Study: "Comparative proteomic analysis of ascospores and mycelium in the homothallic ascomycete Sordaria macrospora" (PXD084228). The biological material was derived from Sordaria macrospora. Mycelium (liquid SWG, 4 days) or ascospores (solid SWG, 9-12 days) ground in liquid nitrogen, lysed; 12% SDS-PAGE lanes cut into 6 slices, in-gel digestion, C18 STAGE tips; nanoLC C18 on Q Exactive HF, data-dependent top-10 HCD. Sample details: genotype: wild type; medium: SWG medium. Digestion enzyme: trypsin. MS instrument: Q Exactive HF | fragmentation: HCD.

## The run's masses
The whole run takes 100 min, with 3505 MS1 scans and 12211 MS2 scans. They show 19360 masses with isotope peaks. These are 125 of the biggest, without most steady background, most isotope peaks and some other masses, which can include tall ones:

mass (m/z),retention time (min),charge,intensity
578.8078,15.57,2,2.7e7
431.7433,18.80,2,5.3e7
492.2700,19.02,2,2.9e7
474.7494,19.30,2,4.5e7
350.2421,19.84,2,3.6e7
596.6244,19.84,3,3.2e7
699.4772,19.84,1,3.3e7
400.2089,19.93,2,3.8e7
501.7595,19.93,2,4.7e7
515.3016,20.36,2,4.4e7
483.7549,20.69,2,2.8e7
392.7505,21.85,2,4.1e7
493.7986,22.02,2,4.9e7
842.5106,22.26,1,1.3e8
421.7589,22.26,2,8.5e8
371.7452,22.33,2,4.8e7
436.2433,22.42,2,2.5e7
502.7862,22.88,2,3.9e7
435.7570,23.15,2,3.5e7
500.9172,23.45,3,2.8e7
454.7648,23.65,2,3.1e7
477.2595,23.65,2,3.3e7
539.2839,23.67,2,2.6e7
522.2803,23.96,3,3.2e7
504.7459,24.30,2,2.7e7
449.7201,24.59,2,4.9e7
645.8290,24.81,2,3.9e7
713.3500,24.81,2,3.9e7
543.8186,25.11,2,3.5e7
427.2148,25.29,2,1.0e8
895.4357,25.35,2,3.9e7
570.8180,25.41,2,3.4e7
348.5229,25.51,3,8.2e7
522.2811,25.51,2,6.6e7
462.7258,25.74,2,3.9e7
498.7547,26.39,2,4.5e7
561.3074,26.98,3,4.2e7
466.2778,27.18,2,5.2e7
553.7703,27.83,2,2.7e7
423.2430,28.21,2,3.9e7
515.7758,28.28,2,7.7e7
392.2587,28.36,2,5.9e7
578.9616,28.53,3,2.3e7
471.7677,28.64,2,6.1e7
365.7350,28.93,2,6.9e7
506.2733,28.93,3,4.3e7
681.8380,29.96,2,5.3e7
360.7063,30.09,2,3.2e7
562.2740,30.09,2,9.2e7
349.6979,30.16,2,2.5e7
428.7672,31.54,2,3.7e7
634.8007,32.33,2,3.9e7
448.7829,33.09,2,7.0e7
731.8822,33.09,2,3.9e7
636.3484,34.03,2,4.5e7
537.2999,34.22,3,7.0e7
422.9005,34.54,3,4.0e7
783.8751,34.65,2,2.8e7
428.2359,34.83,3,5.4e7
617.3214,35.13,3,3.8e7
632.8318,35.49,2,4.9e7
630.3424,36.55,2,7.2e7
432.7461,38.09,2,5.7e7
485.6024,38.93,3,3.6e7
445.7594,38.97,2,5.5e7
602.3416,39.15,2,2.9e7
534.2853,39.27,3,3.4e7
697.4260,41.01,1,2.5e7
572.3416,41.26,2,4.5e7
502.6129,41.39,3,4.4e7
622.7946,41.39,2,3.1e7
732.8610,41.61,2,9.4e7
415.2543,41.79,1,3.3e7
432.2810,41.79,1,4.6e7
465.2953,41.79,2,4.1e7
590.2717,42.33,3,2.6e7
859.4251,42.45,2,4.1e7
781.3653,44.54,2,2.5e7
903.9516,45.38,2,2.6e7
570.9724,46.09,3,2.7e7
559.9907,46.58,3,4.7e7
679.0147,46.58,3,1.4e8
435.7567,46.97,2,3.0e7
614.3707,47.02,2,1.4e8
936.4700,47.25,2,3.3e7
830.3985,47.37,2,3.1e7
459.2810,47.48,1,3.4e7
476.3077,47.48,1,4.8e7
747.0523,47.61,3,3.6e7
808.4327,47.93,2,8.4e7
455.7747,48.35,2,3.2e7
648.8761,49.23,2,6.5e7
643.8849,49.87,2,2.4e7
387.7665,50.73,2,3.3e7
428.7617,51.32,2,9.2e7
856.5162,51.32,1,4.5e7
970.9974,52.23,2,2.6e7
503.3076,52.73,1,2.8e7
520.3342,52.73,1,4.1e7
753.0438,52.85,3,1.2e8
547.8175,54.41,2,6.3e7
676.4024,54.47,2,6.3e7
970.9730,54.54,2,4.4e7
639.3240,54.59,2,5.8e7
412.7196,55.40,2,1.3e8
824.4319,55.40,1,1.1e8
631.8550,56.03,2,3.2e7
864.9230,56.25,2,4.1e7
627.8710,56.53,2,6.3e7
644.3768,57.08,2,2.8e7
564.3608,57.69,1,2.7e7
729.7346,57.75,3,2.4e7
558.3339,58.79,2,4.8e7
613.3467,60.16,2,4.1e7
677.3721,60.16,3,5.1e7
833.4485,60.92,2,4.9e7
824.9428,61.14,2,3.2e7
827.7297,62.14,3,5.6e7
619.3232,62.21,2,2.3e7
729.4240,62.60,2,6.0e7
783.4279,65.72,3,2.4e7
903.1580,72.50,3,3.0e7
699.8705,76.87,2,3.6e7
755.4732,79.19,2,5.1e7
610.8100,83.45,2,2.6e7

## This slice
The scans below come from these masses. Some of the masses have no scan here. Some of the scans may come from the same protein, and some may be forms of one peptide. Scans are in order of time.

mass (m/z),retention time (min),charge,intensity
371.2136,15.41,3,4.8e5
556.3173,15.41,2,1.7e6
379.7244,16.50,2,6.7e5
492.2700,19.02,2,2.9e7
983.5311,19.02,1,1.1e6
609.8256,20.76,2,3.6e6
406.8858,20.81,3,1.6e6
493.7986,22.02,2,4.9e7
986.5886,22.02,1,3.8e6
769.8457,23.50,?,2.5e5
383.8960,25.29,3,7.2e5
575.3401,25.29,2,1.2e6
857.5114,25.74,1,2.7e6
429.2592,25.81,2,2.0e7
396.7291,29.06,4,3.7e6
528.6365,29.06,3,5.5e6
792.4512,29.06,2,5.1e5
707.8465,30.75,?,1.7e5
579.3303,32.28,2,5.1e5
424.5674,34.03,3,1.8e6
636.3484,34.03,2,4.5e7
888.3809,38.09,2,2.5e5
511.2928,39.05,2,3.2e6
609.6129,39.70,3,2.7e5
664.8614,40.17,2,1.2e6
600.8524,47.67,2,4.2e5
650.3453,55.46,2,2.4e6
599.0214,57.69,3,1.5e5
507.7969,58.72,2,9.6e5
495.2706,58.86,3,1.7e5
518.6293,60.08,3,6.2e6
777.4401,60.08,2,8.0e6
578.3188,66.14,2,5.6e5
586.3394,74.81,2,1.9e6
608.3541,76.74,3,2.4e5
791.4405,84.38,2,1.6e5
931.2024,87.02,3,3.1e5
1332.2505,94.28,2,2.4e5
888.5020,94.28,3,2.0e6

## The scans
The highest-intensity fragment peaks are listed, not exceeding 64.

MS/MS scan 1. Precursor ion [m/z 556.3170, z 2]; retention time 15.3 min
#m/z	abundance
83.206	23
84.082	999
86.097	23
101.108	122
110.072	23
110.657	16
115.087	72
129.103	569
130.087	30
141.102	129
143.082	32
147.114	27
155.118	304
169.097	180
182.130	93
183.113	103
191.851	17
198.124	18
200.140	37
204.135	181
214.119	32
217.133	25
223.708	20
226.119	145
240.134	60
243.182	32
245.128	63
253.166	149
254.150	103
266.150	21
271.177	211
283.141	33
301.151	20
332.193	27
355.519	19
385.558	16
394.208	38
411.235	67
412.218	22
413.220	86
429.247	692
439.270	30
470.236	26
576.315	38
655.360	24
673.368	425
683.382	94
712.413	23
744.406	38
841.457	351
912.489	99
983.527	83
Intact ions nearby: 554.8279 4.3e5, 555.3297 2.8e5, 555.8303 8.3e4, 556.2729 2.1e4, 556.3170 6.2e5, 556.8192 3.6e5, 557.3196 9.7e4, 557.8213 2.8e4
Identified fragments: 147.11 (y(1) +K), 204.14 (y(2) +G), 332.19 (y(3) +Q), 429.25 (y(4) +P), 576.32 (y(5) +F), 673.37 (y(6) +P), 744.41 (y(7) +A), 841.46 (y(8) +P), 912.49 (y(9) +A), 983.53 (y(10) +A), 200.14 (b(2) +KA), 271.18 (b(3) +A), 439.27 (b(5) +PA), 683.38 (b(7) +PF), 129.10 (y(1)-18), 130.09 (y(1)-17), 411.24 (y(4)-18), 412.22 (y(4)-17), 182.13 (b(2)-18), 183.11 (b(2)-17), 253.17 (b(3)-18), 254.15 (b(3)-17), 101.11 (a(1)), 243.18 (a(3)), 115.09 (int. AA-28), 141.10 (int. AP-28), 143.08 (int. AA), 169.10 (int. AP), 198.12 (int. PQ-28), 217.13 (int. PF-28), 226.12 (int. PQ), 240.13 (int. AAP), 245.13 (int. PF), 266.15 (int. PAP), 283.14 (int. PQG), 413.22 (int. PAPF), 84.08 (imm K-17)
What it could be:
1. KAAPAPFPQGK	almost certain, 99%
From: 60S ribosomal protein L8 (SMACR_03419, A0A8S8ZCL8)

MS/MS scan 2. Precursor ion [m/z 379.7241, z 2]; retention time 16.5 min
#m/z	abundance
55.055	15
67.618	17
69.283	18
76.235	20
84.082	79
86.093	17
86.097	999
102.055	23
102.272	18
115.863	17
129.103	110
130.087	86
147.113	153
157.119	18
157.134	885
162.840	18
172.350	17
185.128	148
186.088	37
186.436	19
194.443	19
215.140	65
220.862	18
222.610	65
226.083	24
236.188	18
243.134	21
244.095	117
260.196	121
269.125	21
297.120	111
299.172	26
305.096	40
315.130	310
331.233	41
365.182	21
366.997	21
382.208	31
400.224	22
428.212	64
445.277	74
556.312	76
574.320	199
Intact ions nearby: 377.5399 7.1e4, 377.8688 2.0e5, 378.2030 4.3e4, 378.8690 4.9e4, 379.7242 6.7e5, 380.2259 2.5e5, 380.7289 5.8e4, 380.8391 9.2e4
Identified fragments: 147.11 (y(1) +K), 260.20 (y(2) +I), 331.23 (y(3) +A), 445.28 (y(4) +N), 574.32 (y(5) +E), 185.13 (b(2) +AL), 428.21 (b(4) +EN), 129.10 (y(1)-18), 130.09 (y(1)-17), 556.31 (y(5)-18), 157.13 (a(2)), 186.09 (int. NA), 215.14 (int. LE-28), 226.08 (int. EN-18), 243.13 (int. LE), 244.10 (int. EN), 297.12 (int. ENA-18), 299.17 (int. NAI), 315.13 (int. ENA), 84.08 (imm K-17), 86.10 (imm L/I), 102.06 (imm E)
What it could be:
1. ALENAIK	almost certain, 98%
From: 60S ribosomal protein L8 (SMACR_03419, A0A8S8ZCL8)

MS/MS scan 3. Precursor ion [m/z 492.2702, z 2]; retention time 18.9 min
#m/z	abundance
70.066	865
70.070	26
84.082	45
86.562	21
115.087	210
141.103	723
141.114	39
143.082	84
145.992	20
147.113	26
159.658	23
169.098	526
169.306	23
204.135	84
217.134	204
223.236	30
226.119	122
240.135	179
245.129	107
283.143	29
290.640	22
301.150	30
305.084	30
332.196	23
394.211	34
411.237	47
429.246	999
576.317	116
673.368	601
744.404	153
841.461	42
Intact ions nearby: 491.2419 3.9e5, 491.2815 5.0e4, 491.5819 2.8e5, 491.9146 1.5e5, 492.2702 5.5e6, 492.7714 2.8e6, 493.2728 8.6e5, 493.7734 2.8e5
Against scan 1, this peptide measures about 128.09 Da lighter. Shared peaks include scan 1's y(1), y(2), y(3), y(4), y(5), y(6), y(7) and y(8). Shifted by that mass: scan 1's b(3) to 143.08 (b(2) here).
Identified fragments: 147.11 (y(1) +K), 204.14 (y(2) +G), 332.20 (y(3) +Q), 429.25 (y(4) +P), 576.32 (y(5) +F), 673.37 (y(6) +P), 744.40 (y(7) +A), 841.46 (y(8) +P), 143.08 (b(2) +AA), 240.14 (b(3) +P), 411.24 (y(4)-18), 115.09 (a(2)), 141.10 (int. AP-28), 169.10 (int. AP), 217.13 (int. PF-28), 226.12 (int. PQ), 245.13 (int. PF), 283.14 (int. PQG), 70.07 (imm P), 84.08 (imm K-17)
What it could be:
1. AAPAPFPQGK	almost certain, 99%
From: 60S ribosomal protein L8 (SMACR_03419, A0A8S8ZCL8)

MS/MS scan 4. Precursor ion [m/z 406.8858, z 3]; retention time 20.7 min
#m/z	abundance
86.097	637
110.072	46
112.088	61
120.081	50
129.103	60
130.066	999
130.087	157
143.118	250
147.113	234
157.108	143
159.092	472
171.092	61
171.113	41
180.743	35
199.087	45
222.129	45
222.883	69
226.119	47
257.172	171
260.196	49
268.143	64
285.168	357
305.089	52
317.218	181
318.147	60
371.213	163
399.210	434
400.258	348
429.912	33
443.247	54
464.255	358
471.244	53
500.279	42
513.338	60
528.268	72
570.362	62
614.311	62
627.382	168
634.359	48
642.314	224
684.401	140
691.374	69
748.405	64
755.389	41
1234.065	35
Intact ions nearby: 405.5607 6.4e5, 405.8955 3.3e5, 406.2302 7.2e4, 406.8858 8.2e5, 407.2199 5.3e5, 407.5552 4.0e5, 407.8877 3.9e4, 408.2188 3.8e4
Identified fragments: 147.11 (y(1) +K), 260.20 (y(2) +I), 317.22 (y(3) +G), 464.26 (y(4) +M(+15.99)), 634.36 (y(6) +GI), 691.37 (y(7) +G), 748.41 (y(8) +G), 285.17 (b(2) +RQ), 471.24 (b(3) +W), 528.27 (b(4) +G), 642.31 (b(6) +GG), 755.39 (b(7) +I), 129.10 (y(1)-18), 130.09 (y(1)-17), 400.26 (y(4)-64), 513.34 (y(5)-64), 570.36 (y(6)-64), 627.38 (y(7)-64), 684.40 (y(8)-64), 268.14 (b(2)-17), 257.17 (a(2)), 443.25 (a(3)), 614.31 (a(6)), 143.12 (int. GI-28), 171.11 (int. GI), 318.15 (int. GIM(+15.99)), 86.10 (imm L/I), 112.09 (imm R-17), 159.09 (imm W)
What it could be:
1. RQWGGGIM(+15.99)GIK	almost certain, 99%
From: 60S ribosomal protein L8 (SMACR_03419, A0A8S8ZCL8)

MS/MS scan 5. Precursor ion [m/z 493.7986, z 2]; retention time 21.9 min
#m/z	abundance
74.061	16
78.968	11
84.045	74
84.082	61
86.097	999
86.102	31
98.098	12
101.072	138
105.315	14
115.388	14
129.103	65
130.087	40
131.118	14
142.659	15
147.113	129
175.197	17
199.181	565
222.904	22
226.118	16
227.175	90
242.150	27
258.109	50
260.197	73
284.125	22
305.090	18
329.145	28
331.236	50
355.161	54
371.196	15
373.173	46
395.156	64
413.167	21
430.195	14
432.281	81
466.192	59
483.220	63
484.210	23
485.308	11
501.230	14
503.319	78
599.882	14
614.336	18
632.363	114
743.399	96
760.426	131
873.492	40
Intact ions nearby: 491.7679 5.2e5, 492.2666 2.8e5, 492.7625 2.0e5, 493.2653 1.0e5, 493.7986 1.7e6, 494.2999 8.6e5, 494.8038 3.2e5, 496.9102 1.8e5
Identified fragments: 147.11 (y(1) +K), 260.20 (y(2) +I), 331.24 (y(3) +A), 432.28 (y(4) +T), 503.32 (y(5) +A), 632.36 (y(6) +E), 760.43 (y(7) +Q), 227.18 (b(2) +LL), 129.10 (y(1)-18), 130.09 (y(1)-17), 485.31 (y(5)-18), 743.40 (y(7)-17), 199.18 (a(2)), 242.15 (int. LQ), 258.11 (int. QE), 329.15 (int. QEA), 371.20 (int. LQE), 373.17 (int. EATA), 430.20 (int. QEAT), 74.06 (imm T), 84.05 (imm E-18), 84.08 (imm K-17), 86.10 (imm L/I), 101.07 (imm Q)
What it could be:
1. LLQEATAIK	almost certain, 99%
From: 60S ribosomal protein L8 (SMACR_03419, A0A8S8ZCL8)

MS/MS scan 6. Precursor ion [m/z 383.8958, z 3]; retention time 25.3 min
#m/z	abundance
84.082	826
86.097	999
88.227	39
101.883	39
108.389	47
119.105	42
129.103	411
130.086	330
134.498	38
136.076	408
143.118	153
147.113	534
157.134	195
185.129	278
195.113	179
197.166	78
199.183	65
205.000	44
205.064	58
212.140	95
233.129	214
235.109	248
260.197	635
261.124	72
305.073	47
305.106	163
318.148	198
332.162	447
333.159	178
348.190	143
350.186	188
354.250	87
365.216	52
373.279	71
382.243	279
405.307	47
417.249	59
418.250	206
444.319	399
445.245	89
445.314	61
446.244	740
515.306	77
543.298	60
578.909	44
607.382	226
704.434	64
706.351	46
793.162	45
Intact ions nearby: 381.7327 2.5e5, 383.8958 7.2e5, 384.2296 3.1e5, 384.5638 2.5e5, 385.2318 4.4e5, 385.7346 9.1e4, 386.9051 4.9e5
Identified fragments: 147.11 (y(1) +K), 260.20 (y(2) +I), 373.28 (y(3) +I), 444.32 (y(4) +A), 607.38 (y(5) +Y), 704.43 (y(6) +P), 333.16 (b(3) +KM(+15.99)G), 446.24 (b(4) +I), 543.30 (b(5) +P), 129.10 (y(1)-18), 130.09 (y(1)-17), 212.14 (b(2)-64), 382.24 (b(4)-64), 418.25 (a(4)), 157.13 (int. AI-28), 185.13 (int. AI), 205.06 (int. M(+15.99)G), 233.13 (int. PY-28), 235.11 (int. YA), 261.12 (int. PY), 318.15 (int. M(+15.99)GI), 332.16 (int. PYA), 348.19 (int. YAI), 445.25 (int. IPYA), 84.08 (imm K-17), 86.10 (imm L/I), 136.08 (imm Y)
What it could be:
1. KM(+15.99)GIPYAIIK	almost certain, 99%
From: 60S ribosomal protein L8 (SMACR_03419, A0A8S8ZCL8)

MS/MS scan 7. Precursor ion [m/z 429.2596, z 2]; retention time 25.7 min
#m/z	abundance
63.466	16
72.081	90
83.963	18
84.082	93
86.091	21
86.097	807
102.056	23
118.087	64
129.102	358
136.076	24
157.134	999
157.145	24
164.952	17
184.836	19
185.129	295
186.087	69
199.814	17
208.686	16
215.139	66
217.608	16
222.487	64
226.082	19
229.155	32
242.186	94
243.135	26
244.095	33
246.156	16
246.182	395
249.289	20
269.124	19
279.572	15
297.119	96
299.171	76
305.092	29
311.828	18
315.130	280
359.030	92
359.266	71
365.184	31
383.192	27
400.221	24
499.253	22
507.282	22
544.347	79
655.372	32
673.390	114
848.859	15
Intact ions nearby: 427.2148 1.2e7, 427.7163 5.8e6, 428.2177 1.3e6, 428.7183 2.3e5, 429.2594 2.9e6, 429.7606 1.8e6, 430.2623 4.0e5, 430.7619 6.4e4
Against scan 2, the neutral mass is about 99.07 Da heavier. Shared peaks include scan 2's b(2). Moved by the same mass: that scan's y(1) to 246.18 (y(2) here), y(2) to 359.27 (y(3) here), y(4) to 544.35 (y(5) here), y(5) to 673.39 (y(6) here).
Identified fragments: 118.09 (y(1) +V), 246.18 (y(2) +K), 359.27 (y(3) +I), 544.35 (y(5) +NA), 673.39 (y(6) +E), 185.13 (b(2) +AL), 499.25 (b(5) +ENA), 229.16 (y(2)-17), 157.13 (a(2)), 186.09 (int. NA), 215.14 (int. LE-28), 226.08 (int. EN-18), 242.19 (int. IK), 243.14 (int. LE), 244.10 (int. EN), 297.12 (int. ENA-18), 299.17 (int. NAI), 315.13 (int. ENA), 72.08 (imm V), 84.08 (imm K-17), 86.10 (imm L/I), 102.06 (imm E)
What it could be:
1. ALENAIKV	almost certain, 99%
From: 60S ribosomal protein L8 (SMACR_03419, A0A8S8ZCL8)

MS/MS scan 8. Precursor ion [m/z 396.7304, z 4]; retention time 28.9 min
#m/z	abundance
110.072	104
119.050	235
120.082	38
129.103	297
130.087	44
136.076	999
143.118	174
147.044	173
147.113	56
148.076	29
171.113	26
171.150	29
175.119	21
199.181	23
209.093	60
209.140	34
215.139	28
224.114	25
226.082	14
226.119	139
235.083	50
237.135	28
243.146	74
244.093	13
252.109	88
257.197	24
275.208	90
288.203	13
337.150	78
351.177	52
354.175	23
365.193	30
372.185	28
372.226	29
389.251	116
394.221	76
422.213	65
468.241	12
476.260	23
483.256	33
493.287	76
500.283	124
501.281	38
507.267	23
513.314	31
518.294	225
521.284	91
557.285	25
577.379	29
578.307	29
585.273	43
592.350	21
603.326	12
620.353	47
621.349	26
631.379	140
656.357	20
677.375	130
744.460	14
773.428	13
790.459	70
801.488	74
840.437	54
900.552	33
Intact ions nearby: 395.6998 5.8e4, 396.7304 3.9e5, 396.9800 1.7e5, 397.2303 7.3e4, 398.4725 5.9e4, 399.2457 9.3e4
Identified fragments: 147.11 (y(1) +K), 275.21 (y(2) +K), 389.25 (y(3) +N), 518.29 (y(4) +E), 631.38 (y(5) +I), 744.46 (y(6) +L), 801.49 (y(7) +G), 900.55 (y(8) +V), 585.27 (b(5)), 840.44 (b(8) +VVG), 129.10 (y(1)-18), 130.09 (y(1)-17), 257.20 (y(2)-18), 372.23 (y(3)-17), 500.28 (y(4)-18), 557.29 (a(5)), 143.12 (int. GL-28), 171.11 (int. GL), 209.14 (int. HV-28), 224.11 (int. NH-28), 226.08 (int. EN-18), 237.14 (int. HV), 243.15 (int. NK), 244.09 (int. EN), 252.11 (int. NH), 351.18 (int. NHV), 365.19 (int. LNH), 422.21 (int. GLNH), 110.07 (imm H), 136.08 (imm Y)
What it could be:
1. YGLNHVVGLIENKK	almost certain, 99%
From: 60S ribosomal protein L8 (SMACR_03419, A0A8S8ZCL8)

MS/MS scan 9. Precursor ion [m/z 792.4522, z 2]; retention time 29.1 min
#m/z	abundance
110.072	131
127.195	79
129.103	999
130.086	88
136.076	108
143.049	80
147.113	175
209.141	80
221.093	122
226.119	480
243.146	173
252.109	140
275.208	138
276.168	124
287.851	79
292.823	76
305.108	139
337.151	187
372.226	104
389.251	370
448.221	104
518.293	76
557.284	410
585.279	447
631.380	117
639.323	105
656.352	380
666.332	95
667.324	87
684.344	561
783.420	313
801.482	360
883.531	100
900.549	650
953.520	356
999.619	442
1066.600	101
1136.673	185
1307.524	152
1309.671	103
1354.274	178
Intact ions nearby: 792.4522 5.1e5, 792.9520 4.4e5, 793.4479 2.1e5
The same neutral mass as scan 8, in a different charge state and at about the same time. Recurring here: that scan's b(5), y(1), y(2), y(3), y(4), y(5), y(7) and y(8).
Identified fragments: 147.11 (y(1) +K), 275.21 (y(2) +K), 389.25 (y(3) +N), 518.29 (y(4) +E), 631.38 (y(5) +I), 801.48 (y(7) +GL), 900.55 (y(8) +V), 999.62 (y(9) +V), 1136.67 (y(10) +H), 221.09 (b(2) +YG), 448.22 (b(4) +LN), 585.28 (b(5) +H), 684.34 (b(6) +V), 783.42 (b(7) +V), 953.52 (b(9) +GL), 1066.60 (b(10) +I), 1309.67 (b(12) +EN), 129.10 (y(1)-18), 130.09 (y(1)-17), 372.23 (y(3)-17), 883.53 (y(8)-17), 666.33 (b(6)-18), 667.32 (b(6)-17), 557.28 (a(5)), 656.35 (a(6)), 243.15 (int. NK), 252.11 (int. NH), 110.07 (imm H), 136.08 (imm Y)
What it could be:
1. YGLNHVVGLIENKK	almost certain, 99%
From: 60S ribosomal protein L8 (SMACR_03419, A0A8S8ZCL8)

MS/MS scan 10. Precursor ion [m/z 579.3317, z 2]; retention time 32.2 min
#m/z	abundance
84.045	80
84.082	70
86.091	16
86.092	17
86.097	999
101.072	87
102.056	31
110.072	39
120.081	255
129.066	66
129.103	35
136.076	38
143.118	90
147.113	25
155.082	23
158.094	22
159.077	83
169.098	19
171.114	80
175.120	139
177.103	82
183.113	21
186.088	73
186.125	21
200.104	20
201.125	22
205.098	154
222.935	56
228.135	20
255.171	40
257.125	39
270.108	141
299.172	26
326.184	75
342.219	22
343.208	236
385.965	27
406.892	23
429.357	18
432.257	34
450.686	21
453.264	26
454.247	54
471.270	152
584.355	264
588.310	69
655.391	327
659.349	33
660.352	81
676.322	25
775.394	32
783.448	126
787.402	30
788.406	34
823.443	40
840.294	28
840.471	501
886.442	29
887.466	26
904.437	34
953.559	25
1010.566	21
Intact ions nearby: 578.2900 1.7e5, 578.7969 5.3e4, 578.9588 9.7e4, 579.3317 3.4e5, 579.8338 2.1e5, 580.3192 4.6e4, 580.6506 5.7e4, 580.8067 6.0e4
Identified fragments: 175.12 (y(1) +R), 343.21 (y(3) +PA), 471.27 (y(4) +Q), 584.36 (y(5) +I), 655.39 (y(6) +A), 783.45 (y(7) +Q), 840.47 (y(8) +G), 953.56 (y(9) +I), 1010.57 (y(10) +G), 205.10 (b(2) +FG), 158.09 (y(1)-17), 326.18 (y(3)-17), 454.25 (y(4)-17), 823.44 (y(8)-17), 177.10 (a(2)), 143.12 (int. GI-28), 169.10 (int. PA), 171.11 (int. GI), 186.09 (int. GQ), 200.10 (int. QA), 228.14 (int. GIG), 257.13 (int. GQA), 299.17 (int. IGQ), 84.05 (imm Q-17), 86.10 (imm L/I), 101.07 (imm Q), 120.08 (imm F)
What it could be:
1. FGIGQAIQPAR	highly likely, 90%
From: 60S ribosomal protein L8 (SMACR_03419, A0A8S8ZCL8)

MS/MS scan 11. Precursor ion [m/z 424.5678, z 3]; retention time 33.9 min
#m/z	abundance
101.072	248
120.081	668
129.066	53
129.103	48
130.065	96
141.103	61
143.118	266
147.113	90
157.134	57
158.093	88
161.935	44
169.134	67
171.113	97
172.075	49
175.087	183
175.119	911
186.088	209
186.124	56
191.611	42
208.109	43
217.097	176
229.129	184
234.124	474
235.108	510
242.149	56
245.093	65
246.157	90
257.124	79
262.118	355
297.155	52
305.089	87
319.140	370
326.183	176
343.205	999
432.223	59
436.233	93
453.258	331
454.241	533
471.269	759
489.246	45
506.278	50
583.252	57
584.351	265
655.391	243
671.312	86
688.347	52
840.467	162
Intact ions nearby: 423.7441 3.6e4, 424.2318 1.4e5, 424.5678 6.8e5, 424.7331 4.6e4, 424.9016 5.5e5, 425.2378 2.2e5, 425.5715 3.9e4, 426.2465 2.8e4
Compared with scan 10, this peptide measures about 114.03 Da heavier. The peaks in common include that scan's y(1), y(3), y(4), y(5), y(6) and y(8).
Identified fragments: 175.12 (y(1) +R), 246.16 (y(2) +A), 343.21 (y(3) +P), 471.27 (y(4) +Q), 584.35 (y(5) +I), 655.39 (y(6) +A), 840.47 (y(8) +GQ), 262.12 (b(2) +NF), 319.14 (b(3) +G), 432.22 (b(4) +I), 489.25 (b(5) +G), 688.35 (b(7) +QA), 158.09 (y(1)-17), 229.13 (y(2)-17), 326.18 (y(3)-17), 453.26 (y(4)-18), 454.24 (y(4)-17), 245.09 (b(2)-17), 671.31 (b(7)-17), 234.12 (a(2)), 143.12 (int. GI-28), 171.11 (int. GI), 186.09 (int. GQ), 242.15 (int. IQ), 257.12 (int. GQA), 297.16 (int. QPA), 101.07 (imm Q), 120.08 (imm F)
What it could be:
1. NFGIGQAIQPAR	almost certain, 99%
From: 60S ribosomal protein L8 (SMACR_03419, A0A8S8ZCL8)

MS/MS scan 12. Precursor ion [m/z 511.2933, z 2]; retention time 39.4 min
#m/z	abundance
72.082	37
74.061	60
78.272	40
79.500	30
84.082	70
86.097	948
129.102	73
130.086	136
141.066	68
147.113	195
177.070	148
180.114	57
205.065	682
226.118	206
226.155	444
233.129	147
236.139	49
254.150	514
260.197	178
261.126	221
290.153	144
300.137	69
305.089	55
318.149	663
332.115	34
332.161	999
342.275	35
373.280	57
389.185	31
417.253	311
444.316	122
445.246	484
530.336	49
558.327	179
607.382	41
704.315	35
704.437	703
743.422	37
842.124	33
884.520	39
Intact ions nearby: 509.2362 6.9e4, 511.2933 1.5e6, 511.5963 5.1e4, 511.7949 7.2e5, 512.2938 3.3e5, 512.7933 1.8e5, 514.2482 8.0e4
Relative to scan 6, this peptide measures about 128.09 Da lighter. Recurring here: scan 6's y(1), y(2), y(3), y(4), y(5) and y(6). Shifted by that mass: scan 6's b(3) to 205.07 (b(2) here), b(4) to 318.15 (b(3) here).
Identified fragments: 147.11 (y(1) +K), 260.20 (y(2) +I), 373.28 (y(3) +I), 444.32 (y(4) +A), 607.38 (y(5) +Y), 704.44 (y(6) +P), 205.07 (b(2) +M(+15.99)G), 318.15 (b(3) +I), 129.10 (y(1)-18), 130.09 (y(1)-17), 141.07 (b(2)-64), 254.15 (b(3)-64), 300.14 (b(3)-18), 177.07 (a(2)), 290.15 (a(3)), 233.13 (int. PY-28), 261.13 (int. PY), 332.16 (int. PYA), 445.25 (int. IPYA), 558.33 (int. PYAII), 84.08 (imm K-17), 86.10 (imm L/I)
What it could be:
1. M(+15.99)GIPYAIIK	almost certain, 99%
From: 60S ribosomal protein L8 (SMACR_03419, A0A8S8ZCL8)

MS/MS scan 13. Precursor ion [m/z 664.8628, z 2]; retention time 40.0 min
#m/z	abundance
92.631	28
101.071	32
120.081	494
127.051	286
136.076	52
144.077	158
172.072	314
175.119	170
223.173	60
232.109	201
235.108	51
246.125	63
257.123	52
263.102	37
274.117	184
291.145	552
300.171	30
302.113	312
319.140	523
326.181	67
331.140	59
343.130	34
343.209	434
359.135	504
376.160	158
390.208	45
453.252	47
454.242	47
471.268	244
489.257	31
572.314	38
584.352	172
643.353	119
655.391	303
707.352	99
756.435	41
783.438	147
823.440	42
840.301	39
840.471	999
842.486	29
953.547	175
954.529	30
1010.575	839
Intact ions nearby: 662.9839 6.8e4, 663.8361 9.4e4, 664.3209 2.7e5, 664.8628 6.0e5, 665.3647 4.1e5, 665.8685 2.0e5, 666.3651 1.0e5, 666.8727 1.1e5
Against scan 11, this peptide measures about 57.03 Da heavier. Shared peaks include that scan's y(1), y(3), y(4), y(5), y(6) and y(8). Moved by the same mass: scan 11's b(2) to 319.14, b(3) to 376.16.
Identified fragments: 175.12 (y(1) +R), 343.21 (y(3) +PA), 471.27 (y(4) +Q), 584.35 (y(5) +I), 655.39 (y(6) +A), 840.47 (y(8) +GQ), 953.55 (y(9) +I), 1010.58 (y(10) +G), 172.07 (b(1) +(+57.02)-N), 319.14 (b(2) +F), 376.16 (b(3) +G), 326.18 (y(3)-17), 454.24 (y(4)-17), 823.44 (y(8)-17), 302.11 (b(2)-17), 359.14 (b(3)-17), 144.08 (a(1)), 291.15 (a(2)), 257.12 (int. GQA), 101.07 (imm Q), 120.08 (imm F)
What it could be:
1. (+57.02)-NFGIGQAIQPAR	more likely than not, 80%
From: 60S ribosomal protein L8 (SMACR_03419, A0A8S8ZCL8), if the peptide is right

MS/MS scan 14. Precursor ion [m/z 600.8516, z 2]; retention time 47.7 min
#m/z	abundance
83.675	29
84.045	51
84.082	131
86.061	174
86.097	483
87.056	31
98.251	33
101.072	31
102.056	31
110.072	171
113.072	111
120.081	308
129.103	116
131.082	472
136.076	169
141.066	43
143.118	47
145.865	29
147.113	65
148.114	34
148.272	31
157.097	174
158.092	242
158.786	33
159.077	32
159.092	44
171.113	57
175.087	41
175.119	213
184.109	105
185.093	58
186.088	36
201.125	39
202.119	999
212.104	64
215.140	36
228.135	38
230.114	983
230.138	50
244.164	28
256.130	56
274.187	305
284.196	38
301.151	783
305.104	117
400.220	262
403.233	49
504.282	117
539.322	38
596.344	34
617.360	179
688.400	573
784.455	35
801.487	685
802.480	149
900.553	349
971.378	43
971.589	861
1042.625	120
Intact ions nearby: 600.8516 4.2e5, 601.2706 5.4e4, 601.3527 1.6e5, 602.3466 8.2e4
Identified fragments: 175.12 (y(1) +R), 274.19 (y(2) +V), 403.23 (y(3) +E), 504.28 (y(4) +T), 617.36 (y(5) +L), 688.40 (y(6) +A), 801.49 (y(7) +L), 900.55 (y(8) +V), 971.59 (y(9) +A), 1042.63 (y(10) +A), 159.08 (b(1) +(+57.02)-T), 230.11 (b(2) +A), 301.15 (b(3) +A), 400.22 (b(4) +V), 158.09 (y(1)-17), 784.46 (y(7)-17), 212.10 (b(2)-18), 131.08 (a(1)), 202.12 (a(2)), 143.12 (int. AV-28), 171.11 (int. AV), 215.14 (int. LT), 284.20 (int. AVL), 84.05 (imm E-18), 86.10 (imm L/I), 102.06 (imm E)
What it could be:
1. (+57.02)-TAAVLALTEVR	highly likely, 85%
From: 60S ribosomal protein L8 (SMACR_03419, A0A8S8ZCL8)

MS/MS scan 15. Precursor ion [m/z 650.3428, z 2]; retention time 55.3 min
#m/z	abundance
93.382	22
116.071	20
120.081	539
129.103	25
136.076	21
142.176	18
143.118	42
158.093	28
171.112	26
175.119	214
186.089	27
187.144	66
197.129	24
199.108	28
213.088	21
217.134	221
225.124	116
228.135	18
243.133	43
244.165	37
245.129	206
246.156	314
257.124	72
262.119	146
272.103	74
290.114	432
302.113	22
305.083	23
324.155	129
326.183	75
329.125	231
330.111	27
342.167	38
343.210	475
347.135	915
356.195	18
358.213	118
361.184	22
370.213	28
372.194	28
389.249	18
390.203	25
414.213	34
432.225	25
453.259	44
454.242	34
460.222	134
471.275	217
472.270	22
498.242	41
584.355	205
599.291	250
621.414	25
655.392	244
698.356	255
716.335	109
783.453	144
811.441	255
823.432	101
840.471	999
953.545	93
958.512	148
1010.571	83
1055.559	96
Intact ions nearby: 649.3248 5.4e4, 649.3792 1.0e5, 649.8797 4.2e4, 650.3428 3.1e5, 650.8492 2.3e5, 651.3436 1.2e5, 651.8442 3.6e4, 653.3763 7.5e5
Compared with scan 11, this peptide measures about 27.99 Da heavier. Shared peaks include that scan's y(1), y(2), y(3), y(4), y(5), y(6) and y(8). Moved by the same mass: scan 11's b(2) to 290.11, b(3) to 347.14, b(4) to 460.22, b(7) to 716.34.
Identified fragments: 175.12 (y(1) +R), 246.16 (y(2) +A), 343.21 (y(3) +P), 471.28 (y(4) +Q), 584.36 (y(5) +I), 655.39 (y(6) +A), 783.45 (y(7) +Q), 840.47 (y(8) +G), 953.55 (y(9) +I), 1010.57 (y(10) +G), 290.11 (b(2) +(+27.99)-NF), 347.14 (b(3) +G), 460.22 (b(4) +I), 716.34 (b(7) +GQA), 158.09 (y(1)-17), 326.18 (y(3)-17), 453.26 (y(4)-18), 454.24 (y(4)-17), 823.43 (y(8)-17), 272.10 (b(2)-18), 329.13 (b(3)-18), 330.11 (b(3)-17), 262.12 (a(2)), 432.23 (a(4)), 143.12 (int. GI-28), 171.11 (int. GI), 186.09 (int. GQ), 228.14 (int. GIG), 257.12 (int. GQA), 356.20 (int. GIGQ), 120.08 (imm F)
What it could be:
1. (+27.99)-NFGIGQAIQPAR	highly likely, 90%
From: 60S ribosomal protein L8 (SMACR_03419, A0A8S8ZCL8)

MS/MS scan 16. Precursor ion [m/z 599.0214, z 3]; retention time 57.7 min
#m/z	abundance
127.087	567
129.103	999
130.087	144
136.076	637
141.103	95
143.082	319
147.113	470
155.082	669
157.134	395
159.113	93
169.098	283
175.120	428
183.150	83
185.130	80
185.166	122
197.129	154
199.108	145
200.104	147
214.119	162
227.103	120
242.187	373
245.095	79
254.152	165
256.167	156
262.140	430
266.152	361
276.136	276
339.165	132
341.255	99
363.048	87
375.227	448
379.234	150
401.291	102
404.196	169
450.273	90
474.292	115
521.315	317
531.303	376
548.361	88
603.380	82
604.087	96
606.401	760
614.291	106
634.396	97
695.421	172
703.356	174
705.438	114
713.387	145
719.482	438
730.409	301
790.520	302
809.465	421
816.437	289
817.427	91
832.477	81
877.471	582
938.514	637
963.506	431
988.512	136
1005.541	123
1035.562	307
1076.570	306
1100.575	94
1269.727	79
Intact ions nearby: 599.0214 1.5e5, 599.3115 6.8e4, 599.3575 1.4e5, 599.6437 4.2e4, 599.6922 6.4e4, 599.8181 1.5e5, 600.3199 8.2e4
Identified fragments: 147.11 (y(1) +K), 262.14 (y(2) +D), 375.23 (y(3) +L), 474.29 (y(4) +V), 730.41 (y(6) +QQ), 877.47 (y(7) +F), 1005.54 (y(8) +Q), 1076.57 (y(9) +A), 242.19 (b(2) +LK), 341.26 (b(3) +V), 606.40 (b(6) +PPA), 719.48 (b(7) +I), 790.52 (b(8) +A), 129.10 (y(1)-18), 130.09 (y(1)-17), 713.39 (y(6)-17), 988.51 (y(8)-17), 832.48 (y(15)-18(2+)), 256.17 (int. AIA), 266.15 (int. PPA), 379.23 (int. PPAI), 404.20 (int. QFQ), 450.27 (int. PPAIA)
What it could be:
1. LKVPPAIAQFQQVLDK	almost certain, 99%
From: 60S ribosomal protein L8 (SMACR_03419, A0A8S8ZCL8)
Likely interfering peptide: GPVIEEAHFLGDGLWR (3+), giving 155.08 (b(2)), 175.12 (y(1)), 254.15 (b(3)), 531.30 (y(4)), 703.36 (y(6)), 816.44 (y(7)), 963.51 (y(8))

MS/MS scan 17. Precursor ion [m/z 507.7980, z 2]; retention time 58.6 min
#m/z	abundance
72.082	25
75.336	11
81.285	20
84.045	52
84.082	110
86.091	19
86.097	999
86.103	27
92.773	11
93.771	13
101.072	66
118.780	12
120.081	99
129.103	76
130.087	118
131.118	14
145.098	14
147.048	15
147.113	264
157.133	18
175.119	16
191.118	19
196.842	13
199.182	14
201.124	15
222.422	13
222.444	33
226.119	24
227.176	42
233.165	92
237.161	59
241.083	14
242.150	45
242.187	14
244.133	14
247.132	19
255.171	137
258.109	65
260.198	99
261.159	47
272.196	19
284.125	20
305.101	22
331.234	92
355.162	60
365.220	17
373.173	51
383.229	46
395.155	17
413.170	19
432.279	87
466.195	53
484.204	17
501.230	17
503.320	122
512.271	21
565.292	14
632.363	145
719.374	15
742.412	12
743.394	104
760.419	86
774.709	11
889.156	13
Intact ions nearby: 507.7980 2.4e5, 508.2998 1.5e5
Relative to scan 5, the neutral mass is about 28.00 Da heavier. Recurring here: scan 5's y(1), y(2), y(3), y(4), y(5), y(6) and y(7). Shifted by that mass: scan 5's b(2) to 255.17.
Identified fragments: 147.11 (y(1) +K), 260.20 (y(2) +I), 331.23 (y(3) +A), 432.28 (y(4) +T), 503.32 (y(5) +A), 632.36 (y(6) +E), 760.42 (y(7) +Q), 255.17 (b(2) +(+27.99)-LL), 383.23 (b(3) +Q), 512.27 (b(4) +E), 129.10 (y(1)-18), 130.09 (y(1)-17), 242.19 (y(2)-18), 742.41 (y(7)-18), 743.39 (y(7)-17), 237.16 (b(2)-18), 365.22 (b(3)-18), 227.18 (a(2)), 242.15 (int. LQ), 258.11 (int. QE), 373.17 (int. EATA), 84.05 (imm E-18), 84.08 (imm K-17), 86.10 (imm L/I), 101.07 (imm Q)
What it could be:
1. (+27.99)-LLQEATAIK	more likely than not, 80%
From: 60S ribosomal protein L8 (SMACR_03419, A0A8S8ZCL8), if the peptide is right

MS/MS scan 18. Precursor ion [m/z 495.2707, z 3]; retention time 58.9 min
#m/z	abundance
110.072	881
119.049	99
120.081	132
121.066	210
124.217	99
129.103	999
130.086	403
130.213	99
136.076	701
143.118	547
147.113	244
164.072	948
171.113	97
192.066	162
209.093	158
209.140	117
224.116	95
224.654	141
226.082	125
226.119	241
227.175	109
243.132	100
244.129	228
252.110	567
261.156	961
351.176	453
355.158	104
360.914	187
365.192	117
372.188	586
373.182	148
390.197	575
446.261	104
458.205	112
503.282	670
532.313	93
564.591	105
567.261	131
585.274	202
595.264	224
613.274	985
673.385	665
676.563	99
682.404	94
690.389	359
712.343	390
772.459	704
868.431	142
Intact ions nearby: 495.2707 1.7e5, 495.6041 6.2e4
Identified fragments: 147.11 (y(1) +K), 261.16 (y(2) +N), 390.20 (y(3) +E), 503.28 (y(4) +I), 673.39 (y(6) +GL), 772.46 (y(7) +V), 192.07 (b(1) +(+27.99)-Y), 613.27 (b(5)), 712.34 (b(6) +V), 868.43 (b(8) +VG), 129.10 (y(1)-18), 130.09 (y(1)-17), 244.13 (y(2)-17), 372.19 (y(3)-18), 458.21 (b(4)-18), 595.26 (b(5)-18), 164.07 (a(1)), 585.27 (a(5)), 143.12 (int. GL-28), 171.11 (int. GL), 224.12 (int. NH-28), 227.18 (int. LI), 243.13 (int. IE), 252.11 (int. NH), 351.18 (int. NHV), 365.19 (int. LNH), 110.07 (imm H), 136.08 (imm Y)
What it could be:
1. (+27.99)-YGLNHVVGLIENK	highly likely, 90%
From: 60S ribosomal protein L8 (SMACR_03419, A0A8S8ZCL8)

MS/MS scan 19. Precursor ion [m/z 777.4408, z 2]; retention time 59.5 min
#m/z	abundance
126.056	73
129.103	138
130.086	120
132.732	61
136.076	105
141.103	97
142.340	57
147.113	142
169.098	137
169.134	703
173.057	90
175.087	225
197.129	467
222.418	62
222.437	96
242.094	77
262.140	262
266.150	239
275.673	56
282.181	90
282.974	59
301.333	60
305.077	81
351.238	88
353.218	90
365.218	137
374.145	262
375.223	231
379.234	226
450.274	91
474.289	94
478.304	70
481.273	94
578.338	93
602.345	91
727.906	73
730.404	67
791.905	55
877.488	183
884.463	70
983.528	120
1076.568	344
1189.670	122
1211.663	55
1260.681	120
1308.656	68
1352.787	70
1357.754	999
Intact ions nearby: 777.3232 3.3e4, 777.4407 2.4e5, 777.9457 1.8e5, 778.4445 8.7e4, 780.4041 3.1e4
Compared with scan 16, the neutral mass is about 241.18 Da lighter. Recurring here: that scan's y(1), y(2), y(3), y(4), y(6), y(7) and y(9). Moved by the same mass: scan 16's b(6) to 365.22 (b(4) here), b(7) to 478.30 (b(5) here).
Identified fragments: 147.11 (y(1) +K), 262.14 (y(2) +D), 375.22 (y(3) +L), 474.29 (y(4) +V), 602.35 (y(5) +Q), 730.40 (y(6) +Q), 877.49 (y(7) +F), 1076.57 (y(9) +AQ), 1189.67 (y(10) +I), 1260.68 (y(11) +A), 1357.75 (y(12) +P), 727.91 (y(13)(2+) +P), 197.13 (b(2) +VP), 365.22 (b(4) +PA), 478.30 (b(5) +I), 129.10 (y(1)-18), 130.09 (y(1)-17), 169.13 (a(2)), 141.10 (int. PA-28), 169.10 (int. PA), 266.15 (int. PPA), 282.18 (int. PAI), 353.22 (int. PAIA), 379.23 (int. PPAI), 450.27 (int. PPAIA)
What it could be:
1. VPPAIAQFQQVLDK	almost certain, 99%
From: 60S ribosomal protein L8 (SMACR_03419, A0A8S8ZCL8)

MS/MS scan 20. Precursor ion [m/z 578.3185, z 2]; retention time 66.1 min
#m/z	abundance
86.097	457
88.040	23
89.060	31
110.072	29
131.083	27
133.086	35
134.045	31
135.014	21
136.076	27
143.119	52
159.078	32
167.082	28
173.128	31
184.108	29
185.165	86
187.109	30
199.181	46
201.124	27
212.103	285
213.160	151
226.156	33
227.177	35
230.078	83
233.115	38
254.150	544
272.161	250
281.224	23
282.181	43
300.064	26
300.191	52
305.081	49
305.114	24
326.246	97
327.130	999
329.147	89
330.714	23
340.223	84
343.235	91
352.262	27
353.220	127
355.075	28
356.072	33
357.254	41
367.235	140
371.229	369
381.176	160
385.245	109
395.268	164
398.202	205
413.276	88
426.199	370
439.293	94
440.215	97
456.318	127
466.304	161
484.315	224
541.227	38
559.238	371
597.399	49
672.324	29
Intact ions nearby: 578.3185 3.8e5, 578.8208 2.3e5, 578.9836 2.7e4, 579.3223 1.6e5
Identified fragments: 134.05 (y(1) +D), 233.12 (y(2) +V), 559.24 (y(5) +PND), 672.32 (y(6) +I), 159.08 (b(2) +AS), 272.16 (b(3) +L), 371.23 (b(4) +V), 484.32 (b(5) +L), 597.40 (b(6) +I), 541.23 (y(5)-18), 254.15 (b(3)-18), 353.22 (b(4)-18), 466.30 (b(5)-18), 131.08 (a(2)), 343.24 (a(4)), 456.32 (a(5)), 282.18 (int. SLV-18), 300.19 (int. SLV), 326.25 (int. LVL), 327.13 (int. PND), 329.15 (int. NDV), 413.28 (int. SLVL), 426.20 (int. PNDV), 440.22 (int. IPND), 86.10 (imm L/I), 88.04 (imm D)
What it could be:
1. ASLVLIPNDVD	almost certain, 99%
From: 60S ribosomal protein L8 (SMACR_03419, A0A8S8ZCL8)

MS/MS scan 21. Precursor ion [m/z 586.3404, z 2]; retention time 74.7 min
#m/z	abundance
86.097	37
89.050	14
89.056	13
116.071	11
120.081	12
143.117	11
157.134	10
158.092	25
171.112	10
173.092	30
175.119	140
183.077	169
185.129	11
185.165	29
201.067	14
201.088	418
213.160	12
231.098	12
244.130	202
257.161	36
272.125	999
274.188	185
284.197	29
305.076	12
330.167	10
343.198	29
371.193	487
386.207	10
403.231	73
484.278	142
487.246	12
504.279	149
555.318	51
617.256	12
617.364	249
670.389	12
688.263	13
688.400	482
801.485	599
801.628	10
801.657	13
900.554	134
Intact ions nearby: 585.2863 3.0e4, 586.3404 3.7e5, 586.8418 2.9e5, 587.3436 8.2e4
Against scan 14, the neutral mass is about 29.02 Da lighter. Shared peaks include scan 14's y(1), y(2), y(3), y(4), y(5), y(6), y(7) and y(8). Moved by the same mass: that scan's b(2) to 201.09, b(3) to 272.13, b(4) to 371.19.
Identified fragments: 175.12 (y(1) +R), 274.19 (y(2) +V), 403.23 (y(3) +E), 504.28 (y(4) +T), 617.36 (y(5) +L), 688.40 (y(6) +A), 801.49 (y(7) +L), 900.55 (y(8) +V), 201.09 (b(2) +(+27.99)-TA), 272.13 (b(3) +A), 371.19 (b(4) +V), 484.28 (b(5) +L), 555.32 (b(6) +A), 158.09 (y(1)-17), 257.16 (y(2)-17), 386.21 (y(3)-17), 670.39 (y(6)-18), 183.08 (b(2)-18), 173.09 (a(2)), 244.13 (a(3)), 343.20 (a(4)), 143.12 (int. AV-28), 157.13 (int. LA-28), 171.11 (int. AV), 185.13 (int. LA), 185.17 (int. VL-28), 213.16 (int. VL), 231.10 (int. TE), 284.20 (int. AVL), 330.17 (int. TEV), 86.10 (imm L/I)
What it could be:
1. (+27.99)-TAAVLALTEVR	highly likely, 90%
From: 60S ribosomal protein L8 (SMACR_03419, A0A8S8ZCL8)

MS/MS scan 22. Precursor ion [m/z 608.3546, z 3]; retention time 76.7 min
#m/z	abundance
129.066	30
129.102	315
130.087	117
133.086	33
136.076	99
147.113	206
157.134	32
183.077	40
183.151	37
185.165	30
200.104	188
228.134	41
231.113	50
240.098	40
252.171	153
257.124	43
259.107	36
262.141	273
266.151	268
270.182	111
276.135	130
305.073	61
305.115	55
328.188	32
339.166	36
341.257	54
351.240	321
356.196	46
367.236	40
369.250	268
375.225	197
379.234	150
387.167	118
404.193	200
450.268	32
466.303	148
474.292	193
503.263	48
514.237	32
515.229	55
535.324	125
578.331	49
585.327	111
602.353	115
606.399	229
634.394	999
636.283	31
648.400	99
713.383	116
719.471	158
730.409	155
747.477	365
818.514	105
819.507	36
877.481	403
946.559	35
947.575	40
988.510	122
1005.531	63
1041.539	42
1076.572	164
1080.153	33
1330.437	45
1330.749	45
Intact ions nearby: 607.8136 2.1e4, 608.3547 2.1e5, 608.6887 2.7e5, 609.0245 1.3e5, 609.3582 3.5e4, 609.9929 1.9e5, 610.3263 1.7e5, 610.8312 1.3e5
Against scan 16, this peptide measures about 28.00 Da heavier. Recurring here: scan 16's y(1), y(2), y(3), y(4), y(6), y(7), y(8) and y(9). Shifted by that mass: scan 16's b(2) to 270.18, b(3) to 369.25, b(6) to 634.39, b(7) to 747.48, b(8) to 818.51.
Identified fragments: 147.11 (y(1) +K), 262.14 (y(2) +D), 375.23 (y(3) +L), 474.29 (y(4) +V), 602.35 (y(5) +Q), 730.41 (y(6) +Q), 877.48 (y(7) +F), 1005.53 (y(8) +Q), 1076.57 (y(9) +A), 270.18 (b(2) +(+27.99)-LK), 369.25 (b(3) +V), 466.30 (b(4) +P), 634.39 (b(6) +PA), 747.48 (b(7) +I), 818.51 (b(8) +A), 946.56 (b(9) +Q), 129.10 (y(1)-18), 130.09 (y(1)-17), 585.33 (y(5)-17), 713.38 (y(6)-17), 988.51 (y(8)-17), 252.17 (b(2)-18), 351.24 (b(3)-18), 341.26 (a(3)), 606.40 (a(6)), 200.10 (int. AQ), 228.13 (int. QV), 257.12 (int. QQ), 266.15 (int. PPA), 276.14 (int. QF), 328.19 (int. VLD), 356.20 (int. QQV), 379.23 (int. PPAI), 404.19 (int. QFQ), 450.27 (int. PPAIA), 503.26 (int. FQQV), 578.33 (int. PPAIAQ)
What it could be:
1. (+27.99)-LKVPPAIAQFQQVLDK	highly likely, 85%
From: 60S ribosomal protein L8 (SMACR_03419, A0A8S8ZCL8)

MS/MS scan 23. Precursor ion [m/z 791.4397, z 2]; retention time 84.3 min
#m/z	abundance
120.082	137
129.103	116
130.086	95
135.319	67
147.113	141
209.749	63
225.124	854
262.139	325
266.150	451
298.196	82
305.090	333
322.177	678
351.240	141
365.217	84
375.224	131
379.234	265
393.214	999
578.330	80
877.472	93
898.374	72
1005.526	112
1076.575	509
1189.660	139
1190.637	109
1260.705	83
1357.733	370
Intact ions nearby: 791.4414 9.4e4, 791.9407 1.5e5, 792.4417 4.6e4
Against scan 19, this peptide measures about 28.00 Da heavier. The peaks in common include that scan's y(1), y(2), y(3), y(7), y(9), y(10), y(11) and y(12). Moved by the same mass: scan 19's b(2) to 225.12, b(4) to 393.21.
Identified fragments: 147.11 (y(1) +K), 262.14 (y(2) +D), 375.22 (y(3) +L), 877.47 (y(7)), 1005.53 (y(8) +Q), 1076.58 (y(9) +A), 1189.66 (y(10) +I), 1260.71 (y(11) +A), 1357.73 (y(12) +P), 225.12 (b(2) +(+27.99)-VP), 322.18 (b(3) +P), 393.21 (b(4) +A), 129.10 (y(1)-18), 130.09 (y(1)-17), 1190.64 (b(11)-17), 365.22 (a(4)), 266.15 (int. PPA), 379.23 (int. PPAI), 578.33 (int. PPAIAQ), 120.08 (imm F)
What it could be:
1. (+27.99)-VPPAIAQFQQVLDK	highly likely, 85%
From: 60S ribosomal protein L8 (SMACR_03419, A0A8S8ZCL8)

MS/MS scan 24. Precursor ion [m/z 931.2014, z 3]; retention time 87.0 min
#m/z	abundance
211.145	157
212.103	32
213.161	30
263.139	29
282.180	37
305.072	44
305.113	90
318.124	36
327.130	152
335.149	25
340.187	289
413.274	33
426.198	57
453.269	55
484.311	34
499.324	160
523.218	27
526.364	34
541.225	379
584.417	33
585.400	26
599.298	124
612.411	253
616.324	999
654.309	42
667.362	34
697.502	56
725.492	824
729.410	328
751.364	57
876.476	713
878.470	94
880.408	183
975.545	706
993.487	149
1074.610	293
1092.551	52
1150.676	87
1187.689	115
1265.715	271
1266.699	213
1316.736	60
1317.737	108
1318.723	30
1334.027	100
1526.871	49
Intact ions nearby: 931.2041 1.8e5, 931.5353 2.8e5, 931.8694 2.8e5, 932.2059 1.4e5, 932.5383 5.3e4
Identified fragments: 335.15 (y(2) +C(+57.02)R), 616.32 (y(5) +PAL), 729.41 (y(6) +L), 876.48 (y(7) +F), 975.55 (y(8) +V), 1074.61 (y(9) +V), 1187.69 (y(10) +L), 1316.74 (y(11) +E), 1526.87 (y(13) +PI), 499.32 (b(5)), 612.41 (b(6) +L), 725.49 (b(7) +I), 1150.68 (b(11)), 1265.72 (b(12) +D), 318.12 (y(2)-17), 599.30 (y(5)-17), 584.42 (a(6)), 697.50 (a(7)), 211.15 (int. IP), 212.10 (int. PN), 213.16 (int. LV), 282.18 (int. LPA), 327.13 (int. PND), 340.19 (int. PIE), 413.27 (int. SLVL), 426.20 (int. PNDV), 453.27 (int. PIEL), 541.23 (int. PNDVD)
What it could be:
1. KASLVLIPNDVDPIELVVFLPALC(+57.02)R	almost certain, 99%
From: 60S ribosomal protein L8 (SMACR_03419, A0A8S8ZCL8)

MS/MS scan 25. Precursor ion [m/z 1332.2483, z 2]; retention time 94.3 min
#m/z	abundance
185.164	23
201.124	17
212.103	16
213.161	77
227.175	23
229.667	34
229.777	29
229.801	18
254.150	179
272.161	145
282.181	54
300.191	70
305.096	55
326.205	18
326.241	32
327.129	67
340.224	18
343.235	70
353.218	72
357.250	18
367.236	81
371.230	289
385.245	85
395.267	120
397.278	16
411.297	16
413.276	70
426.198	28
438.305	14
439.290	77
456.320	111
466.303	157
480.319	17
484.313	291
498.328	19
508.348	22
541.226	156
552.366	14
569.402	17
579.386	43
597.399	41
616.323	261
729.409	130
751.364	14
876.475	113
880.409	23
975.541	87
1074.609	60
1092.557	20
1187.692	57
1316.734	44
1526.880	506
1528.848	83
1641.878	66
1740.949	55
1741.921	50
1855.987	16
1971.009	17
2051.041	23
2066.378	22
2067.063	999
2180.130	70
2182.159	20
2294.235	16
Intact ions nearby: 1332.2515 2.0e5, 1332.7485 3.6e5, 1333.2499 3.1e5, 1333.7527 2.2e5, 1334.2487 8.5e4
Against scan 24, this peptide measures about 128.10 Da lighter. Recurring here: that scan's y(5), y(6), y(7), y(8), y(9), y(10), y(11) and y(13). Shifted by that mass: that scan's b(5) to 371.23 (b(4) here), b(6) to 484.31 (b(5) here), b(7) to 597.40 (b(6) here).
Identified fragments: 616.32 (y(5)), 729.41 (y(6) +L), 876.48 (y(7) +F), 975.54 (y(8) +V), 1074.61 (y(9) +V), 1187.69 (y(10) +L), 1316.73 (y(11) +E), 1526.88 (y(13) +PI), 1641.88 (y(14) +D), 1740.95 (y(15) +V), 1855.99 (y(16) +D), 2067.06 (y(18) +PN), 272.16 (b(3) +ASL), 371.23 (b(4) +V), 484.31 (b(5) +L), 597.40 (b(6) +I), 254.15 (b(3)-18), 353.22 (b(4)-18), 466.30 (b(5)-18), 579.39 (b(6)-18), 343.24 (a(4)), 456.32 (a(5)), 569.40 (a(6)), 185.16 (int. LV-28), 201.12 (int. SL), 212.10 (int. PN), 213.16 (int. LV), 227.18 (int. LI), 282.18 (int. LPA), 300.19 (int. SLV), 326.24 (int. LVL), 327.13 (int. PND), 395.27 (int. LPAL), 413.28 (int. SLVL), 426.20 (int. PNDV), 541.23 (int. PNDVD)
What it could be:
1. ASLVLIPNDVDPIELVVFLPALC(+57.02)R	almost certain, 99%
From: 60S ribosomal protein L8 (SMACR_03419, A0A8S8ZCL8)

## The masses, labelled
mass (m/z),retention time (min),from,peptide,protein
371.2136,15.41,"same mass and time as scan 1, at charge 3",KAAPAPFPQGK,60S ribosomal protein L8 (A0A8S8ZCL8)
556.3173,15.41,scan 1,KAAPAPFPQGK,60S ribosomal protein L8 (A0A8S8ZCL8)
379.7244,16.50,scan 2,ALENAIK,60S ribosomal protein L8 (A0A8S8ZCL8)
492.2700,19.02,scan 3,AAPAPFPQGK,60S ribosomal protein L8 (A0A8S8ZCL8)
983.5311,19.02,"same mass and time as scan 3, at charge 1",AAPAPFPQGK,60S ribosomal protein L8 (A0A8S8ZCL8)
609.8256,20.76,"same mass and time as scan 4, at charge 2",RQWGGGIM(+15.99)GIK,60S ribosomal protein L8 (A0A8S8ZCL8)
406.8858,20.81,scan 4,RQWGGGIM(+15.99)GIK,60S ribosomal protein L8 (A0A8S8ZCL8)
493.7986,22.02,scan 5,LLQEATAIK,60S ribosomal protein L8 (A0A8S8ZCL8)
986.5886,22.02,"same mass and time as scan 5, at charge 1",LLQEATAIK,60S ribosomal protein L8 (A0A8S8ZCL8)
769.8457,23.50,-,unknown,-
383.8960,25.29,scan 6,KM(+15.99)GIPYAIIK,60S ribosomal protein L8 (A0A8S8ZCL8)
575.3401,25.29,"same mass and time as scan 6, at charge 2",KM(+15.99)GIPYAIIK,60S ribosomal protein L8 (A0A8S8ZCL8)
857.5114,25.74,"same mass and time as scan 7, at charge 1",ALENAIKV,60S ribosomal protein L8 (A0A8S8ZCL8)
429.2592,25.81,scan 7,ALENAIKV,60S ribosomal protein L8 (A0A8S8ZCL8)
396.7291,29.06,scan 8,YGLNHVVGLIENKK,60S ribosomal protein L8 (A0A8S8ZCL8)
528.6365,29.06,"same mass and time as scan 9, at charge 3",YGLNHVVGLIENKK,60S ribosomal protein L8 (A0A8S8ZCL8)
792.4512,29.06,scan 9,YGLNHVVGLIENKK,60S ribosomal protein L8 (A0A8S8ZCL8)
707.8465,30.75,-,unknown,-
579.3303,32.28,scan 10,FGIGQAIQPAR,60S ribosomal protein L8 (A0A8S8ZCL8)
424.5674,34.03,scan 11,NFGIGQAIQPAR,60S ribosomal protein L8 (A0A8S8ZCL8)
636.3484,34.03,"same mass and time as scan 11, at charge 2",NFGIGQAIQPAR,60S ribosomal protein L8 (A0A8S8ZCL8)
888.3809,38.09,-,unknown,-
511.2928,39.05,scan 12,M(+15.99)GIPYAIIK,60S ribosomal protein L8 (A0A8S8ZCL8)
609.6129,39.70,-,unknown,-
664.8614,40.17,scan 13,(+57.02)-NFGIGQAIQPAR (uncertain),"60S ribosomal protein L8 (A0A8S8ZCL8), if the peptide is right"
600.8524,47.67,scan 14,(+57.02)-TAAVLALTEVR,60S ribosomal protein L8 (A0A8S8ZCL8)
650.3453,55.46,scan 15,(+27.99)-NFGIGQAIQPAR,60S ribosomal protein L8 (A0A8S8ZCL8)
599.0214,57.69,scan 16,LKVPPAIAQFQQVLDK,60S ribosomal protein L8 (A0A8S8ZCL8)
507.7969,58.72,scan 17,(+27.99)-LLQEATAIK (uncertain),"60S ribosomal protein L8 (A0A8S8ZCL8), if the peptide is right"
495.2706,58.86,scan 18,(+27.99)-YGLNHVVGLIENK,60S ribosomal protein L8 (A0A8S8ZCL8)
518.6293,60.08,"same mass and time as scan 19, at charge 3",VPPAIAQFQQVLDK,60S ribosomal protein L8 (A0A8S8ZCL8)
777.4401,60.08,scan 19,VPPAIAQFQQVLDK,60S ribosomal protein L8 (A0A8S8ZCL8)
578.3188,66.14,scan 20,ASLVLIPNDVD,60S ribosomal protein L8 (A0A8S8ZCL8)
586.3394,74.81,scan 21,(+27.99)-TAAVLALTEVR,60S ribosomal protein L8 (A0A8S8ZCL8)
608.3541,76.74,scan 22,(+27.99)-LKVPPAIAQFQQVLDK,60S ribosomal protein L8 (A0A8S8ZCL8)
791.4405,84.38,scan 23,(+27.99)-VPPAIAQFQQVLDK,60S ribosomal protein L8 (A0A8S8ZCL8)
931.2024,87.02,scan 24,KASLVLIPNDVDPIELVVFLPALC(+57.02)R,60S ribosomal protein L8 (A0A8S8ZCL8)
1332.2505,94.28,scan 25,ASLVLIPNDVDPIELVVFLPALC(+57.02)R,60S ribosomal protein L8 (A0A8S8ZCL8)
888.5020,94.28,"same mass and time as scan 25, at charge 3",ASLVLIPNDVDPIELVVFLPALC(+57.02)R,60S ribosomal protein L8 (A0A8S8ZCL8)

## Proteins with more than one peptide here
- Scans 1, 2, 3, 4, 5, 6, 7, 8, 9, 10, 11, 12, 14, 15, 16, 18, 19, 20, 21, 22, 23, 24 and 25: 18 peptides of 60S ribosomal protein L8 (SMACR_03419, A0A8S8ZCL8). These scans cover residues 8-18, 36-47, 72-87, 112-120, 137-184, 197-207, 234-244 and 255-262 of its 262 residues. Scans 13 and 17 may belong here too.